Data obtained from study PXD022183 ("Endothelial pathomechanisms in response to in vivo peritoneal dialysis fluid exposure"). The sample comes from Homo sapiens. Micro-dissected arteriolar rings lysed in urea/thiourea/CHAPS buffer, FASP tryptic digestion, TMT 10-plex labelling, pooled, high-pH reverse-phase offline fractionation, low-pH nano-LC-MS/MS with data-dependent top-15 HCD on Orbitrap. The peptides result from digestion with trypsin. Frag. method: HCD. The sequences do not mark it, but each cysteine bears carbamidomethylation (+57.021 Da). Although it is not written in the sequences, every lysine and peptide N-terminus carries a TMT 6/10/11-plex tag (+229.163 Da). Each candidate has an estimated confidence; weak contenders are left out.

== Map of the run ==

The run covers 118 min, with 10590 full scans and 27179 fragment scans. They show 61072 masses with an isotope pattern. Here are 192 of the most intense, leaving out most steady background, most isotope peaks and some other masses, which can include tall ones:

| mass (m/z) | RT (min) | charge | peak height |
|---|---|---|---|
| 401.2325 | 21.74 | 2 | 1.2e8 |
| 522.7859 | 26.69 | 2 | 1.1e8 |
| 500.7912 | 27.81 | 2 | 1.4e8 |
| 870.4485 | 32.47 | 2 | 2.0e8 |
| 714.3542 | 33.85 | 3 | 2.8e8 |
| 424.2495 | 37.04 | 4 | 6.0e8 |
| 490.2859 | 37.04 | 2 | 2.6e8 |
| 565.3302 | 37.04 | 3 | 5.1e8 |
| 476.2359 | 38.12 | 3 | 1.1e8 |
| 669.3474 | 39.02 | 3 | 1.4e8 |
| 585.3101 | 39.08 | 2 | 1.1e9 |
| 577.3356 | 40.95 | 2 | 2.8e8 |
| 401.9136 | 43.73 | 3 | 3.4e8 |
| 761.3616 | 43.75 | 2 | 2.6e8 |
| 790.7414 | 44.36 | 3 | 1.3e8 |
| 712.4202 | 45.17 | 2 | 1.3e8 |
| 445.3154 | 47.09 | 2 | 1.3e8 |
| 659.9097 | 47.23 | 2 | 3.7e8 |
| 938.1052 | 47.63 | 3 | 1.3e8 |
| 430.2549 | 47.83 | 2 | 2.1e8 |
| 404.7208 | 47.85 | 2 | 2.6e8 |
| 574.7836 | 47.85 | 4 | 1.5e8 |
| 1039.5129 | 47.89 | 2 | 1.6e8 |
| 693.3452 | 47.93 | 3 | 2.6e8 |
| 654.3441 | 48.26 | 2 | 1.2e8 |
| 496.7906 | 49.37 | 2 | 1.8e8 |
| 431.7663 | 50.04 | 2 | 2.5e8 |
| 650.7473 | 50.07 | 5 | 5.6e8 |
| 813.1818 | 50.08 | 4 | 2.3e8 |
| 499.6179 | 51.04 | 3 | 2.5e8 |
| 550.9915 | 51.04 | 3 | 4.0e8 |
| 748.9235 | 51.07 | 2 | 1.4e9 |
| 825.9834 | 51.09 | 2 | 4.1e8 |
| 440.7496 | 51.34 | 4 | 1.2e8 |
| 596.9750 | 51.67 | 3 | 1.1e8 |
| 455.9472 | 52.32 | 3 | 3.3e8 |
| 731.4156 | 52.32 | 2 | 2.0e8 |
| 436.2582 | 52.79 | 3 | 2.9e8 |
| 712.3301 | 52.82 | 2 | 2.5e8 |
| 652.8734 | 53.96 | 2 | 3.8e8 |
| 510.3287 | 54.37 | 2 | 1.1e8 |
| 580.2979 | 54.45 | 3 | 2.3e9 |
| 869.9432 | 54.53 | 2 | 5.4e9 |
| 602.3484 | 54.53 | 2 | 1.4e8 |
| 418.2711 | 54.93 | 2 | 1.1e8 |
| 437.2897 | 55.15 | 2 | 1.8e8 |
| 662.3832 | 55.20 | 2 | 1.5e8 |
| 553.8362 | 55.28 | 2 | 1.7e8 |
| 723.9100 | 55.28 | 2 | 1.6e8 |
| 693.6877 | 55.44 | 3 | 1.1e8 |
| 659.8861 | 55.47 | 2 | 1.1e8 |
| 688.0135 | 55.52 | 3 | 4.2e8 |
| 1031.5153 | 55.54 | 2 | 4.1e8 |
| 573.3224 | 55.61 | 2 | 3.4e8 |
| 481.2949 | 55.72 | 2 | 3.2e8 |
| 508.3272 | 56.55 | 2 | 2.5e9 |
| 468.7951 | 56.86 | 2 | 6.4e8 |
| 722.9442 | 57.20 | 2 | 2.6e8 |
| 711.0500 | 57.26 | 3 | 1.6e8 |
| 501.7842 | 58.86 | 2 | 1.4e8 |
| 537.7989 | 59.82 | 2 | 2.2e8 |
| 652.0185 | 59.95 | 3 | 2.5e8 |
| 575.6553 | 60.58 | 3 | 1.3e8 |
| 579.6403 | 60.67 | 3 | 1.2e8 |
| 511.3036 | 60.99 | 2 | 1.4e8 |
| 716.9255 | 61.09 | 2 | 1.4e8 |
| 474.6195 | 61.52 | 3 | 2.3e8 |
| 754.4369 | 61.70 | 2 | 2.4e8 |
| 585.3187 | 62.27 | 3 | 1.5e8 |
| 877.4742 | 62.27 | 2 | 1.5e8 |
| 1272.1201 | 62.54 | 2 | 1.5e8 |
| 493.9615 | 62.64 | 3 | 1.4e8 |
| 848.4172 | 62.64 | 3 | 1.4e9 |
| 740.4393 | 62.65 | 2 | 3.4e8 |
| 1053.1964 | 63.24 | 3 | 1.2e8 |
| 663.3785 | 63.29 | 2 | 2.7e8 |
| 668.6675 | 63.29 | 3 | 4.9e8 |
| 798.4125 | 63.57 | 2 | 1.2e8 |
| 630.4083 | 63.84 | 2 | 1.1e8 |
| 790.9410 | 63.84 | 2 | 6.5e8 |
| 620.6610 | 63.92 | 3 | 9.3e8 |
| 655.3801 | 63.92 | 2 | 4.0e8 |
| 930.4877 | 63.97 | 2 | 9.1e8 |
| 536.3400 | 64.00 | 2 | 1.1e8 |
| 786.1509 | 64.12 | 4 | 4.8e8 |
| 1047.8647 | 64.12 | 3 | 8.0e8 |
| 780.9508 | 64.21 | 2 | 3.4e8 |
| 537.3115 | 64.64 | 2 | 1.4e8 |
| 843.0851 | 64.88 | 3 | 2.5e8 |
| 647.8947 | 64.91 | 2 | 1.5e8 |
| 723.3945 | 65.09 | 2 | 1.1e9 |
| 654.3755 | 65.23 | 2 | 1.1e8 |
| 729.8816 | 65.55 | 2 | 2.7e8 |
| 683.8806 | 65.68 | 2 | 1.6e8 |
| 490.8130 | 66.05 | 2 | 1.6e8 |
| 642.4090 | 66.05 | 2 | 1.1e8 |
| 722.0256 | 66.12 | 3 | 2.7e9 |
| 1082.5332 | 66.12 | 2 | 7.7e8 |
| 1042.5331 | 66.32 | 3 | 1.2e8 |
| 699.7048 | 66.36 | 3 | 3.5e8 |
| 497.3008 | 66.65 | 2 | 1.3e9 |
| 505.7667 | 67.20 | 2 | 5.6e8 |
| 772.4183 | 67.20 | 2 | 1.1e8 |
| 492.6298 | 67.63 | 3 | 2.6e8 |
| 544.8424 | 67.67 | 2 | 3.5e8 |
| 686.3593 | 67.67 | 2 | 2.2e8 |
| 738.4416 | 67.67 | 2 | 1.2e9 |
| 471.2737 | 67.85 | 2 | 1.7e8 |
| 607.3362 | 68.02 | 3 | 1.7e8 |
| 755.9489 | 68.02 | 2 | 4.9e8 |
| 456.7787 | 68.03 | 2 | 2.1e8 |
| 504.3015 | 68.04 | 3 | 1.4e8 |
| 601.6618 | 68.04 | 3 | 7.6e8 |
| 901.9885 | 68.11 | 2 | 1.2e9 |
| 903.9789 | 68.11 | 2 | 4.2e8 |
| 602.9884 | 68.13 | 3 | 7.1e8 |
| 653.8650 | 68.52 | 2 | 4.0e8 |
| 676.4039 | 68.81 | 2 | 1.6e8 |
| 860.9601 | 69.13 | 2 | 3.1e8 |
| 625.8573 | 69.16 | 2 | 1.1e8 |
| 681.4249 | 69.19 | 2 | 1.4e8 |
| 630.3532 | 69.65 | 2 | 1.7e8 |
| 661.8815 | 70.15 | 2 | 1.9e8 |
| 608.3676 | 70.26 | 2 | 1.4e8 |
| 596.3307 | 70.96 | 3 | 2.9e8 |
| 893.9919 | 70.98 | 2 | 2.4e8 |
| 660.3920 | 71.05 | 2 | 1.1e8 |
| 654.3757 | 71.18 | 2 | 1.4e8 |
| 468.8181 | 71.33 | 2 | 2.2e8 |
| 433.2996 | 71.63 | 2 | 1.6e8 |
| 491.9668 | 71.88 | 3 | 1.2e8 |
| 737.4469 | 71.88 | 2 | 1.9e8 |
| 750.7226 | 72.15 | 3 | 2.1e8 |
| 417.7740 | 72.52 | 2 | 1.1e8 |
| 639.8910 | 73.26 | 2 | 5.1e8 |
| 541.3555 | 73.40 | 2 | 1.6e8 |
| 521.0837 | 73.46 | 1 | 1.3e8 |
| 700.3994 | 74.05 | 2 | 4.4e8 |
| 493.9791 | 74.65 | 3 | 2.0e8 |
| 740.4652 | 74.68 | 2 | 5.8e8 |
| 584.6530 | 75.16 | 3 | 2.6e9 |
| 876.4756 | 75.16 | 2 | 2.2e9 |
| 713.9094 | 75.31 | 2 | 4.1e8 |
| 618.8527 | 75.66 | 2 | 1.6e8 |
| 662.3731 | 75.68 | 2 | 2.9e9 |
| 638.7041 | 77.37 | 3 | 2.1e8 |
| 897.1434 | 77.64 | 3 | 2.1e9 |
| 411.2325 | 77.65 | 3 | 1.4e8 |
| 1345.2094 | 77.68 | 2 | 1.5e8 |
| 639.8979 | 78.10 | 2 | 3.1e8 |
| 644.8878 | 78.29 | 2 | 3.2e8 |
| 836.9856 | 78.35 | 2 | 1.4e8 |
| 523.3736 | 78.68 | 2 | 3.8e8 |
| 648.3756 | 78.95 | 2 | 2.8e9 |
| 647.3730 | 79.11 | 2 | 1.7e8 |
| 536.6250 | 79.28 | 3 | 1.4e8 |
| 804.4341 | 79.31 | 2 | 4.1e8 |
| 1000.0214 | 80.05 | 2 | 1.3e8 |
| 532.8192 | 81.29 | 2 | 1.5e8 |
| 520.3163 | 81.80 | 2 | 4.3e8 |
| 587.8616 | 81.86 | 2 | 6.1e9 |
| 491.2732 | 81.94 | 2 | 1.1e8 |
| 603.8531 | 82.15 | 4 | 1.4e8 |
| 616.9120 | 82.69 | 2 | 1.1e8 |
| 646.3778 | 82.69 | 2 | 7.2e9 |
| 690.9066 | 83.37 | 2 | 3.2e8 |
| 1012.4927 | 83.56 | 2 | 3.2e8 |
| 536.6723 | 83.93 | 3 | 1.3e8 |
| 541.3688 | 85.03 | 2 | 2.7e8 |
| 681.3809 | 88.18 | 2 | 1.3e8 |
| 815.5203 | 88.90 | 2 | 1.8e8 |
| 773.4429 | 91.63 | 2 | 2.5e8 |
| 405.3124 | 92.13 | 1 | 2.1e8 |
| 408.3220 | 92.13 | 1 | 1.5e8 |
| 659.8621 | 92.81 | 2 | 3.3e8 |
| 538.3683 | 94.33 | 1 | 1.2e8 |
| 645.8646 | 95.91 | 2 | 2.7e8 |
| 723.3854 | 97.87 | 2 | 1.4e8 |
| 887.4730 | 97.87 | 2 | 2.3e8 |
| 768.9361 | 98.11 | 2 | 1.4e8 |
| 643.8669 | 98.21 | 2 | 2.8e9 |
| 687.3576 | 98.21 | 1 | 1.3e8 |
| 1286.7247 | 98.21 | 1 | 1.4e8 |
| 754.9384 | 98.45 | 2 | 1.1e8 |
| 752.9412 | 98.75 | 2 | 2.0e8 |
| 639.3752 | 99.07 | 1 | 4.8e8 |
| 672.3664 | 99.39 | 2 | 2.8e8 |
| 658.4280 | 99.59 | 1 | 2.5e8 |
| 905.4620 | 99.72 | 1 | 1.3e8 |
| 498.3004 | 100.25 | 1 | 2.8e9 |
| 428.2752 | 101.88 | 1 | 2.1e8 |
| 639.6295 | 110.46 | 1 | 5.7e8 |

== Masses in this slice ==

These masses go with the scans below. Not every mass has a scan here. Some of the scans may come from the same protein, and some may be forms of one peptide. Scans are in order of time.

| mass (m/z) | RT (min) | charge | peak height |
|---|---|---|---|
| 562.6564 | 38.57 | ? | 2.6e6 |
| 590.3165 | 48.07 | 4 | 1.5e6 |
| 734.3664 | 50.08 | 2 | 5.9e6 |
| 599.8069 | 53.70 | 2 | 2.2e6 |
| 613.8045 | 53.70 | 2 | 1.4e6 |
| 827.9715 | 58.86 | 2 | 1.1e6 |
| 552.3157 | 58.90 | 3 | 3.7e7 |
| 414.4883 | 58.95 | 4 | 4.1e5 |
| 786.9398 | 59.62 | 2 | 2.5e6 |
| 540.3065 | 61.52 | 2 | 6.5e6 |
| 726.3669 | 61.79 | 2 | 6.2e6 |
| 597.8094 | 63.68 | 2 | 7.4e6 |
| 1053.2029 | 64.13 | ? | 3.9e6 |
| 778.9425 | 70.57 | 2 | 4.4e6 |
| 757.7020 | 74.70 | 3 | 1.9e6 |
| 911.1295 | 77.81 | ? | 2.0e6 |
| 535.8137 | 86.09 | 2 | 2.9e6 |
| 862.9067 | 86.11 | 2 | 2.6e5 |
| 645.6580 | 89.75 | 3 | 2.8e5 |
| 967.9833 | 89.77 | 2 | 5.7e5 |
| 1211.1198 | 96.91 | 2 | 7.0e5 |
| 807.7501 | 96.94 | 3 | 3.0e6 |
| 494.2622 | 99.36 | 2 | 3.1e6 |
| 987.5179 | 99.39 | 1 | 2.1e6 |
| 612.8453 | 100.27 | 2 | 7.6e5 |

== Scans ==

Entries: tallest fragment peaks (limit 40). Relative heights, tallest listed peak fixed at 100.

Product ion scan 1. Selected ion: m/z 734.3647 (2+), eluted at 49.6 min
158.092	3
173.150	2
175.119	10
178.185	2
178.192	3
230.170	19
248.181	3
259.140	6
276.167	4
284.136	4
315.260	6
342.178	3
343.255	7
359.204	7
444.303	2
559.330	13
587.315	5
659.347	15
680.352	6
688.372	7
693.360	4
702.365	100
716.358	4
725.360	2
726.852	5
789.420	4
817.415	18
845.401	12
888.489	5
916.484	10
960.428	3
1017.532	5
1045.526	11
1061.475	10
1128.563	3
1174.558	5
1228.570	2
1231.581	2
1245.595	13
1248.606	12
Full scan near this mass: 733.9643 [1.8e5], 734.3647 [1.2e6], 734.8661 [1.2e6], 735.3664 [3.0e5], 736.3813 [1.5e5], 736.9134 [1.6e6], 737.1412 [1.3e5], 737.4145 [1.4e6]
Assignments: y1 = 175.119, y2 = 276.167, b1 = 343.255, b2 = 444.303, b3 = 559.330, b4 = 688.372, b5 = 817.415, b6 = 916.484, b7 = 1045.526, y1-NH3 = 158.092, y2-NH3 = 259.140, y3-CH4SO = 359.204, y5-CH4SO = 587.315, y6-CH4SO = 716.358, y7-CH4SO = 845.401, y8-CH4SO = 960.428, y9-CH4SO = 1061.475, b8-CH4SO = 1128.563, b8-H2O = 1174.558, a1 = 315.260, a5 = 789.420, a6 = 888.489, a7 = 1017.532, prec-CH4SO++ = 702.365, prec-H2O++ = 725.360, cleaved tag = 230.170
Possible peptides:
1. LTDEEVEM[Oxidation]TR [0.99]

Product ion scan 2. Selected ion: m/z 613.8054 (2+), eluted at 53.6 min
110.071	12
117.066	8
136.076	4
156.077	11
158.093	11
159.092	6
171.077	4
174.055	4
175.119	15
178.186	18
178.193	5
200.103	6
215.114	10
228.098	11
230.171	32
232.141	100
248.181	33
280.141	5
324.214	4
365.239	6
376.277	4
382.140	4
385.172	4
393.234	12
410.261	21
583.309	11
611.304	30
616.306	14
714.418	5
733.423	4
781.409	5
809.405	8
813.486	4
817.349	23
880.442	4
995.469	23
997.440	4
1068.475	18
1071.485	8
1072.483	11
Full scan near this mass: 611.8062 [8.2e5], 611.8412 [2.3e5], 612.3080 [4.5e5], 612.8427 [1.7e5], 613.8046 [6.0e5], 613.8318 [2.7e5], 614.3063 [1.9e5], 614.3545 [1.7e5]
Assignments: y1 = 175.119, y2 = 232.141, y6 = 616.306, b1 = 393.234, b2 = 611.304, b4 = 809.405, b5 = 880.442, b6 = 995.469, y1-NH3 = 158.093, y2-NH3 = 215.114, y7-NH3 = 817.349, a1 = 365.239, a2 = 583.309, a4 = 781.409, int. PTAD = 385.172, immonium Y = 136.076, immonium W = 159.092, cleaved tag = 230.171
Possible peptides:
1. YW[Dioxidation]PTADGR [0.90]

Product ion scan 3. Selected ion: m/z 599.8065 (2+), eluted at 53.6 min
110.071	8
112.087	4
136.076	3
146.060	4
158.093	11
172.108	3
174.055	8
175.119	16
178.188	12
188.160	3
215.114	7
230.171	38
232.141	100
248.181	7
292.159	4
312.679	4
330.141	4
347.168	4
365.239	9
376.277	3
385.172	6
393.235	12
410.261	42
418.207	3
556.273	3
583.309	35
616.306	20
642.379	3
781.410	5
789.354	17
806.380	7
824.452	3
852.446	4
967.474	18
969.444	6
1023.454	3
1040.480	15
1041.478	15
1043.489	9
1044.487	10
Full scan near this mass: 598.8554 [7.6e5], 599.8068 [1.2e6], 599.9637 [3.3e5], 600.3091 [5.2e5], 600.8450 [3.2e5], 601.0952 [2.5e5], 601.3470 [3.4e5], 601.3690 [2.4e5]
Compared with scan 2, the neutral mass is about 28.00 Da lighter. Shared peaks include that scan's b1, y1, y2 and y6. Shifted by that mass: scan 2's b2 to 583.309, b4 to 781.410, b5 to 852.446, b6 to 967.474.
Assignments: y1 = 175.119, y2 = 232.141, y3 = 347.168, y4 = 418.207, y6 = 616.306, y7 = 806.380, b1 = 393.235, b2 = 583.309, b4 = 781.410, b5 = 852.446, b6 = 967.474, y1-NH3 = 158.093, y2-NH3 = 215.114, y3-NH3 = 330.141, y7-NH3 = 789.354, a1 = 365.239, a5 = 824.452, int. PTAD = 385.172, immonium R-NH3 = 112.087, immonium Y = 136.076, cleaved tag = 230.171
Possible peptides:
1. YW[Trp->Kynurenin]PTADGR [0.90]

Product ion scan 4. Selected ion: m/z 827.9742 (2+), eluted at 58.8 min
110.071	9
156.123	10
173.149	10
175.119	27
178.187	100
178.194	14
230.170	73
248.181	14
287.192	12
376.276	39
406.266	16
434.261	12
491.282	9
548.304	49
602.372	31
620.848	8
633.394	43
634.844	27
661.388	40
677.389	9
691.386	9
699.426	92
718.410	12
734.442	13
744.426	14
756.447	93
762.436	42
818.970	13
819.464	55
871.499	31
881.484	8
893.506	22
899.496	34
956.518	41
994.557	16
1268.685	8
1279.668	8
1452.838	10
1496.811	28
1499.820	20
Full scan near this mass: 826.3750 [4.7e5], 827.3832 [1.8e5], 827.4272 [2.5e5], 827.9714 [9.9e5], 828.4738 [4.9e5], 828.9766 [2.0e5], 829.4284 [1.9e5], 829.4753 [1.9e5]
Assignments: y1 = 376.276, y3 = 602.372, y4 = 699.426, y5 = 756.447, y6 = 893.506, y7 = 994.557, b1 = 287.192, b2 = 434.261, b3 = 491.282, b4 = 548.304, b5 = 661.388, b6 = 762.436, b7 = 899.496, b8 = 956.518, b11 = 1279.668, b6-H2O = 744.426, b7-H2O = 881.484, a2 = 406.266, a5 = 633.394, a6 = 734.442, a7 = 871.499, prec-H2O++ = 818.970, prec-NH3++ = 819.464, immonium H = 110.071, cleaved tag = 230.170
Possible peptides:
1. GFGGITHGPPEK [0.99]

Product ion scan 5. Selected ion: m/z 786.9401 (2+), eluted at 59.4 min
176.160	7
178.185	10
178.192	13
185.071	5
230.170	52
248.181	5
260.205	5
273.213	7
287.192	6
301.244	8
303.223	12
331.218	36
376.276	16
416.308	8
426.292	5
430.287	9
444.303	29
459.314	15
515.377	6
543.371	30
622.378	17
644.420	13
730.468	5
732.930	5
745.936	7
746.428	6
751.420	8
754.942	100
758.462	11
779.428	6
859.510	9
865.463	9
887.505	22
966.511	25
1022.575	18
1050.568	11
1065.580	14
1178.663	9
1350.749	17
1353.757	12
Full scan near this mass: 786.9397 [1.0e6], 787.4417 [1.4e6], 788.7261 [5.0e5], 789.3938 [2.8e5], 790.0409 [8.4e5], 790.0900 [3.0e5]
Assignments: y1 = 376.276, b1 = 331.218, b2 = 444.303, b3 = 543.371, b4 = 644.420, b5 = 758.462, b6 = 887.505, b7 = 1050.568, y2-CH4SO = 459.314, y3-CH4SO = 622.378, y4-CH4SO = 751.420, y5-CH4SO = 865.463, y6-CH4SO = 966.511, y7-CH4SO = 1065.580, y8-CH4SO = 1178.663, b2-H2O = 426.292, a1 = 303.223, a2 = 416.308, a3 = 515.377, a5 = 730.468, a6 = 859.510, a7 = 1022.575, prec-CH4SO++ = 754.942, cleaved tag = 230.170
Possible peptides:
1. TIVTNEYM[Oxidation]K [0.65]
2. TVITNEYM[Oxidation]K [0.30]
Different peptides fit this precursor.

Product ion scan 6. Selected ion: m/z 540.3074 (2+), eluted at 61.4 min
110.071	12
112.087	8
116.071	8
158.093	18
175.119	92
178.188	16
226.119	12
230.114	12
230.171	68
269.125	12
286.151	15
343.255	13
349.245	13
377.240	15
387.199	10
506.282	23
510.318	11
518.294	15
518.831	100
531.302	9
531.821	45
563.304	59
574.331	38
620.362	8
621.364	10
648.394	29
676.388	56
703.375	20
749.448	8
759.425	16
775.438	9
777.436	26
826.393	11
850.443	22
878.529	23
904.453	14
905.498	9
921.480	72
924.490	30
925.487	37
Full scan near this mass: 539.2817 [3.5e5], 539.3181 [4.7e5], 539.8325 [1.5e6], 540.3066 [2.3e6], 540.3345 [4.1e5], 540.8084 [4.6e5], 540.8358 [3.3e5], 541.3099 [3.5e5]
Assignments: y1 = 175.119, y5 = 574.331, y6 = 703.375, b1 = 377.240, b2 = 506.282, b3 = 563.304, b4 = 676.388, b5 = 777.436, b6 = 905.498, y1-NH3 = 158.093, y2-NH3 = 286.151, y3-NH3 = 387.199, b5-H2O = 759.425, a1 = 349.245, a4 = 648.394, prec-H2O++ = 531.302, int. TQ = 230.114, immonium R-NH3 = 112.087, cleaved tag = 230.171
Possible peptides:
1. FEGLTQR [0.99]

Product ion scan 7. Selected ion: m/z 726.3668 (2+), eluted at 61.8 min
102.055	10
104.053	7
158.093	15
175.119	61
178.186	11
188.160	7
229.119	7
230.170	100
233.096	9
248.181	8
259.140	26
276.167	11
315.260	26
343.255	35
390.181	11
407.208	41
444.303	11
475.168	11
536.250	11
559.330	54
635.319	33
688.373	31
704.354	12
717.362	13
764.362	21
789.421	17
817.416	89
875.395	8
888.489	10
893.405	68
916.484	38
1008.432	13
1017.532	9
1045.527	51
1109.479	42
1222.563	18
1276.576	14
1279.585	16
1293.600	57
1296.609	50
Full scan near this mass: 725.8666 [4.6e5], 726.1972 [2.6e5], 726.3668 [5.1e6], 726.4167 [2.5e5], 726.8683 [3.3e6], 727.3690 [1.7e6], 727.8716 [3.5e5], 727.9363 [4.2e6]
Against scan 1, this peptide measures about 16.00 Da lighter. Shared peaks include scan 1's b2, b3, b4, b5, b6, b7, y1 and y2.
Assignments: y1 = 175.119, y2 = 276.167, y3 = 407.208, y4 = 536.250, y5 = 635.319, y6 = 764.362, y7 = 893.405, y8 = 1008.432, y9 = 1109.479, b1 = 343.255, b2 = 444.303, b3 = 559.330, b4 = 688.373, b5 = 817.416, b6 = 916.484, b7 = 1045.527, y1-NH3 = 158.093, y2-NH3 = 259.140, y3-NH3 = 390.181, y7-H2O = 875.395, a1 = 315.260, a5 = 789.421, a6 = 888.489, a7 = 1017.532, prec-H2O++ = 717.362, int. EV = 229.119, int. MT = 233.096, int. TDEE = 475.168, immonium E = 102.055, immonium M = 104.053, cleaved tag = 230.170
Possible peptides:
1. LTDEEVEMTR [0.99]

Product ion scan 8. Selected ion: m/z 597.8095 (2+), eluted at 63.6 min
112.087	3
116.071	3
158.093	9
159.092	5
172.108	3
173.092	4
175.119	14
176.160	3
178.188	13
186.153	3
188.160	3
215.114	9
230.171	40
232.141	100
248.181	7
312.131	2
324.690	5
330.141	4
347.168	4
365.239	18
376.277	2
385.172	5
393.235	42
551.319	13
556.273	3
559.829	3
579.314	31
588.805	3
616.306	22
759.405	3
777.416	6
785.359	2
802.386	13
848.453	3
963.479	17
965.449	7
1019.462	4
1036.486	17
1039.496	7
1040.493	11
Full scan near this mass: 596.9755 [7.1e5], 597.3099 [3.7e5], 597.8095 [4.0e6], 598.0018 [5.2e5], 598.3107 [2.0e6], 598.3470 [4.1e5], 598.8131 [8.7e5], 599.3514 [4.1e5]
Compared with scan 3, the neutral mass is about 3.99 Da lighter. Shared peaks include scan 3's b1, y1, y2, y3 and y6. Moved by the same mass: scan 3's b2 to 579.314, b4 to 777.416, b5 to 848.453, b6 to 963.479, y7 to 802.386.
Assignments: y1 = 175.119, y2 = 232.141, y3 = 347.168, y6 = 616.306, y7 = 802.386, b1 = 393.235, b2 = 579.314, b4 = 777.416, b5 = 848.453, b6 = 963.479, y1-NH3 = 158.093, y2-NH3 = 215.114, y3-NH3 = 330.141, y7-NH3 = 785.359, b4-H2O = 759.405, a1 = 365.239, a2 = 551.319, prec-H2O++ = 588.805, int. TA = 173.092, int. PTAD = 385.172, immonium R-NH3 = 112.087, immonium W = 159.092, cleaved tag = 230.171
Possible peptides:
1. YWPTADGR [0.99]

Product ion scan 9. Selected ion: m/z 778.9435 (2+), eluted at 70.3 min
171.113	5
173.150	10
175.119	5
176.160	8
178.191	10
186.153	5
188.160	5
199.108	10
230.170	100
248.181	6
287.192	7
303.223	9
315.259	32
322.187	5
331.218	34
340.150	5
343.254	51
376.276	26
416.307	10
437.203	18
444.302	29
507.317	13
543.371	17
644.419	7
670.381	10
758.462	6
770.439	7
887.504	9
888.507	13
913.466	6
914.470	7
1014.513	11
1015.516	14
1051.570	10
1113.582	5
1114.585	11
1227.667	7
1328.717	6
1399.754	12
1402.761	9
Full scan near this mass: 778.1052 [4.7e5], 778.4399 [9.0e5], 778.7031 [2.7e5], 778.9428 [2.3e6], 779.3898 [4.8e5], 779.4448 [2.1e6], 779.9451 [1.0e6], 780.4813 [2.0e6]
Assignments: y1 = 376.276, y2 = 507.317, y3 = 670.381, y5 = 913.466, y6 = 1014.513, y7 = 1113.582, b1 = 331.218, b2 = 444.302, b3 = 543.371, b4 = 644.419, b5 = 758.462, b6 = 887.504, a1 = 303.223, a2 = 416.307, cleaved tag = 230.170
Possible peptides:
1. TIVTNEYMK [0.99]

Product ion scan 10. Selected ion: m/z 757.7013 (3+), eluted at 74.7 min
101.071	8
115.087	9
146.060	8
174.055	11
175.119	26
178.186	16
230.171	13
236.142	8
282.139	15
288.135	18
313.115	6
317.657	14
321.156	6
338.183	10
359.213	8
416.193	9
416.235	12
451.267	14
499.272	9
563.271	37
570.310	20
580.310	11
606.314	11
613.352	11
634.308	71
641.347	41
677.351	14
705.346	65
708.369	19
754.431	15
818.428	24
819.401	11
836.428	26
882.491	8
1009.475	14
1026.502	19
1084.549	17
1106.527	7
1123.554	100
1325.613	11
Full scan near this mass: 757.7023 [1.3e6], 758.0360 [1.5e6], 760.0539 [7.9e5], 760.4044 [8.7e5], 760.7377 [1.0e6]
Assignments: y1 = 175.119, y2 = 338.183, y3 = 451.267, y4 = 580.310, y5 = 708.369, y6 = 836.428, y7 = 1026.502, y8 = 1123.554, y10 = 1325.613, y13++ = 819.401, b1 = 359.213, b2 = 416.235, b3 = 563.271, b4 = 634.308, b5 = 705.346, b6 = 818.428, y2-NH3 = 321.156, y7-NH3 = 1009.475, y8-NH3 = 1106.527, b3-CH4SO = 499.272, b4-CH4SO = 570.310, b5-CH4SO = 641.347, b6-CH4SO = 754.431, b7-CH4SO = 882.491, b9-CH4SO = 1084.549, a4 = 606.314, a5 = 677.351, int. PW[Trp->Kynurenin] = 288.135, int. PW[Trp->Kynurenin]Q = 416.193, immonium Q = 101.071, cleaved tag = 230.171
Possible peptides:
1. EGM[Oxidation]AALQSDPW[Trp->Kynurenin]QQELYR [0.90]

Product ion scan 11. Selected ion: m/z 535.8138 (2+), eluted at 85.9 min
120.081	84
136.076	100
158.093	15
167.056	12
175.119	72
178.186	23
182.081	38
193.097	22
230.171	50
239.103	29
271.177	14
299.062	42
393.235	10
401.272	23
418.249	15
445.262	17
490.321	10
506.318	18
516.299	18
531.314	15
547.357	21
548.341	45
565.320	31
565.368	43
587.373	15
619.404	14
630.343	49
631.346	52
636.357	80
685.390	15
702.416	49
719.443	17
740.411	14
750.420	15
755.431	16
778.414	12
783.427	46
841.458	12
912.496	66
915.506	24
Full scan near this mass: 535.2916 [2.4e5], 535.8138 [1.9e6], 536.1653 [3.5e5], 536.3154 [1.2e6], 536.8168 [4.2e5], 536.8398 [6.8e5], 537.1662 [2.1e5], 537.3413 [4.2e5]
Assignments: y1 = 175.119, y6 = 740.411, b2 = 418.249, b3 = 565.320, b4 = 636.357, b5 = 783.427, y1-NH3 = 158.093, y2-NH3 = 271.177, a5 = 755.431, immonium F = 120.081, cleaved tag = 230.171
Possible peptides:
1. TSFAFLR [0.99]

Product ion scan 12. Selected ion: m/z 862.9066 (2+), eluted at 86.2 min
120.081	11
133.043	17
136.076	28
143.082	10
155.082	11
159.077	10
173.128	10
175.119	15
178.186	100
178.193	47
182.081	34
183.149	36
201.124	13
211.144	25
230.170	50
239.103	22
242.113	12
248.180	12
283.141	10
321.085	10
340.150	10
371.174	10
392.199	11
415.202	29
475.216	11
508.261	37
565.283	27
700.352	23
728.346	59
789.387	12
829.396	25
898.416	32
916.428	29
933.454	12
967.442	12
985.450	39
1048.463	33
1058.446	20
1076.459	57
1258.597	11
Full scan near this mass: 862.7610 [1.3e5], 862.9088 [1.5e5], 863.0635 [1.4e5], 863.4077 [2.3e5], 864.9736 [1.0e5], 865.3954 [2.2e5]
Assignments: y1 = 182.081, y2 = 239.103, y3 = 340.150, b2 = 508.261, b3 = 565.283, b4 = 728.346, b5 = 829.396, b6 = 916.428, b7 = 1076.459, b6-H2O = 898.416, b7-H2O = 1058.446, a4 = 700.352, a7 = 1048.463, int. CPL = 371.174, immonium C(cam) = 133.043, immonium Y = 136.076, cleaved tag = 230.170
Possible peptides:
1. YDGYTSCPLVTGY [0.99]

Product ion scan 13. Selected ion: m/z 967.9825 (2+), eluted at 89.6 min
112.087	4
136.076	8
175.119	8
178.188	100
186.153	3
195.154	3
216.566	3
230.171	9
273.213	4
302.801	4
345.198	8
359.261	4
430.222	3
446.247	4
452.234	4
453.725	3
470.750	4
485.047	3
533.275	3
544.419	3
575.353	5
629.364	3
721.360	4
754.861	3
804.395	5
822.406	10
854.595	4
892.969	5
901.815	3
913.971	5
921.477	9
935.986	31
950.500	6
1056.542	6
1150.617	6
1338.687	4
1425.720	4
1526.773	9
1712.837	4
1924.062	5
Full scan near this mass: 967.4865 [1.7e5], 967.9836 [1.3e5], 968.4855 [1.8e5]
Assignments: y1 = 175.119, y5 = 575.353, b1 = 345.198, b2 = 446.247, b3 = 533.275, b5 = 721.360, b6 = 822.406, b7 = 921.477, y8-CH4SO = 950.500, y10-CH4SO = 1150.617, y12-CH4SO = 1338.687, y13-CH4SO = 1425.720, y14-CH4SO = 1526.773, b6-H2O = 804.395, prec-CH4SO++ = 935.986, immonium R-NH3 = 112.087, immonium Y = 136.076, cleaved tag = 230.171
Possible peptides:
1. DTSTSTVYM[Oxidation]ELSSLR [0.99]

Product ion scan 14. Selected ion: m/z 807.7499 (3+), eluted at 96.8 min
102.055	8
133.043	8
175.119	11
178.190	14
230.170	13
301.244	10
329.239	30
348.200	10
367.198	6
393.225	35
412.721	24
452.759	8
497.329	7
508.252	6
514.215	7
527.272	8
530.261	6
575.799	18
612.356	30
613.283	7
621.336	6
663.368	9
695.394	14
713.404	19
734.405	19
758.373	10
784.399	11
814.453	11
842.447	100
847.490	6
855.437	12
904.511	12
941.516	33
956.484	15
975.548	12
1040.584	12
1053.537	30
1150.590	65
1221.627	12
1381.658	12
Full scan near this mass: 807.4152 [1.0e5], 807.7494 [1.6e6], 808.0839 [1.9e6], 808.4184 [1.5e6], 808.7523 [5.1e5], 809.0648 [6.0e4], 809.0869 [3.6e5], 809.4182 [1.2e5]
Assignments: y1 = 175.119, y3 = 393.225, y4 = 508.252, y5 = 621.336, y6 = 784.399, y7 = 855.437, y8 = 956.484, y9 = 1053.537, y9++ = 527.272, y10 = 1150.590, y10++ = 575.799, y11 = 1221.627, y12 = 1381.658, b1 = 329.239, b3 = 497.329, b4 = 612.356, b5 = 713.404, b6 = 842.447, b7 = 941.516, b8 = 1040.584, b5-H2O = 695.394, a1 = 301.244, a6 = 814.453, int. APPT = 367.198, int. PADTE = 514.215, int. PPTAY = 530.261, int. PADTEV = 613.283, immonium E = 102.055, immonium C(cam) = 133.043, cleaved tag = 230.170
Possible peptides:
1. VPADTEVVCAPPTAYIDFAR [0.99]

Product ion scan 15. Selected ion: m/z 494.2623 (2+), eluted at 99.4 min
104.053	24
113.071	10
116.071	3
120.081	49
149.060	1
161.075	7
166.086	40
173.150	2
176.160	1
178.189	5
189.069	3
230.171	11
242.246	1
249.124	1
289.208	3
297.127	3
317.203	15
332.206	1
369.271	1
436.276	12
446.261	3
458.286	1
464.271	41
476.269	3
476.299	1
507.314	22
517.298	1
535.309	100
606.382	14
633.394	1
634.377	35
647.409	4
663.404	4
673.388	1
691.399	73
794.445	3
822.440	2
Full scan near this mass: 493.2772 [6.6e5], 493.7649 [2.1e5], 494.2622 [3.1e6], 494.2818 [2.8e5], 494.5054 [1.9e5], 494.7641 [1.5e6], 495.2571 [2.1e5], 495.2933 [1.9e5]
Assignments: y1 = 166.086, y2 = 297.127, b1 = 317.203, b2 = 464.271, b3 = 535.309, b4 = 634.377, b5 = 691.399, b6 = 822.440, b2-H2O = 446.261, b3-H2O = 517.298, b5-H2O = 673.388, a1 = 289.208, a2 = 436.276, a3 = 507.314, a4 = 606.382, a5 = 663.404, a6 = 794.445, int. GM-CO = 161.075, int. GM = 189.069, immonium M = 104.053, immonium F = 120.081, cleaved tag = 230.171
Possible peptides:
1. SFAVGMF [0.99]

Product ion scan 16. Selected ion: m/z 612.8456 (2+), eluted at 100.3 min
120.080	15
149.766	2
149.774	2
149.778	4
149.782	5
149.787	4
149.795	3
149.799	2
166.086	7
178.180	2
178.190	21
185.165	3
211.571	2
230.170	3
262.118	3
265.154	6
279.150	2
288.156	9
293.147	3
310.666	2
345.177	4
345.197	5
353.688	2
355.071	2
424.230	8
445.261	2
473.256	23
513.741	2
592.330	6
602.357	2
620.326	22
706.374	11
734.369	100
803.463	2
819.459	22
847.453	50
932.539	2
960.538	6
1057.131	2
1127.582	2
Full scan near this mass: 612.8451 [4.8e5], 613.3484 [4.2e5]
Assignments: y1 = 166.086, y2 = 265.154, b1 = 345.197, b2 = 473.256, b3 = 620.326, b4 = 734.369, b5 = 847.453, b6 = 960.538, a2 = 445.261, a3 = 592.330, a4 = 706.374, a5 = 819.459, a6 = 932.539, int. FN = 262.118, immonium F = 120.080, cleaved tag = 230.170
Possible peptides:
1. DQFNLIVF [0.99]

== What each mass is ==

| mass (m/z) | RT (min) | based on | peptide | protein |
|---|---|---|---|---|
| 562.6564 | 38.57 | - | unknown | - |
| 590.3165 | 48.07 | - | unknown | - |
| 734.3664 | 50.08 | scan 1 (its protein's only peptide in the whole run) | LTDEEVEM[Oxidation]TR | PMPCA (rests on one peptide) |
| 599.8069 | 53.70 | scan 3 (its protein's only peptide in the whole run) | YW[Trp->Kynurenin]PTADGR | SMS (rests on one peptide) |
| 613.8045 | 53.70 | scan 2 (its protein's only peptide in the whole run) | YW[Dioxidation]PTADGR | SMS (rests on one peptide) |
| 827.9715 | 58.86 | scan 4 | GFGGITHGPPEK | ACADVL |
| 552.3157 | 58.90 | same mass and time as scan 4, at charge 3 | GFGGITHGPPEK | ACADVL |
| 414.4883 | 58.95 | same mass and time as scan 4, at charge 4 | GFGGITHGPPEK | ACADVL |
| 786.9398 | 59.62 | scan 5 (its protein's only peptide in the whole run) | TIVTNEYM[Oxidation]K (uncertain) | PITPNB, if the peptide is right (rests on one peptide) |
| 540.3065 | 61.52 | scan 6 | FEGLTQR | STK38L |
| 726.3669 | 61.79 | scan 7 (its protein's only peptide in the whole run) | LTDEEVEMTR | PMPCA (rests on one peptide) |
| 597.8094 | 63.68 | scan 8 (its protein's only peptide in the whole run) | YWPTADGR | SMS (rests on one peptide) |
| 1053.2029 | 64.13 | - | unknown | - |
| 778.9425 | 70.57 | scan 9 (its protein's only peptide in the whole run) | TIVTNEYMK | PITPNB (rests on one peptide) |
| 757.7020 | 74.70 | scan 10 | EGM[Oxidation]AALQSDPW[Trp->Kynurenin]QQELYR | ACADVL |
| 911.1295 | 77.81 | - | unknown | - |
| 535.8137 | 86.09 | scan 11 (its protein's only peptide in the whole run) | TSFAFLR | PDK4 (rests on one peptide) |
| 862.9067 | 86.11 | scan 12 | YDGYTSCPLVTGY | SQOR |
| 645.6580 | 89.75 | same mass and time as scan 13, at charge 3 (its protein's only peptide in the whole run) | DTSTSTVYM[Oxidation]ELSSLR | IGHV1-46 (rests on one peptide) |
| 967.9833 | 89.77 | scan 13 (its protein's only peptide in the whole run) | DTSTSTVYM[Oxidation]ELSSLR | IGHV1-46 (rests on one peptide) |
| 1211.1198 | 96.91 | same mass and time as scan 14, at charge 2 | VPADTEVVCAPPTAYIDFAR | TPI1 |
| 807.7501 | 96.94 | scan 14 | VPADTEVVCAPPTAYIDFAR | TPI1 |
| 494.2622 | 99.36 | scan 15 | SFAVGMF | ACADVL |
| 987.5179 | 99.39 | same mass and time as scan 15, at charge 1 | SFAVGMF | ACADVL |
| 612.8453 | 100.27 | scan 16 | DQFNLIVF | ITIH4 |

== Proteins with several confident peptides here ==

- Scans 4, 10 and 15: 3 peptides of Very long-chain specific acyl-CoA dehydrogenase, mitochondrial (ACADVL, P49748). These scans cover residues 72-78, 287-298 and 616-632 of its 655 residues.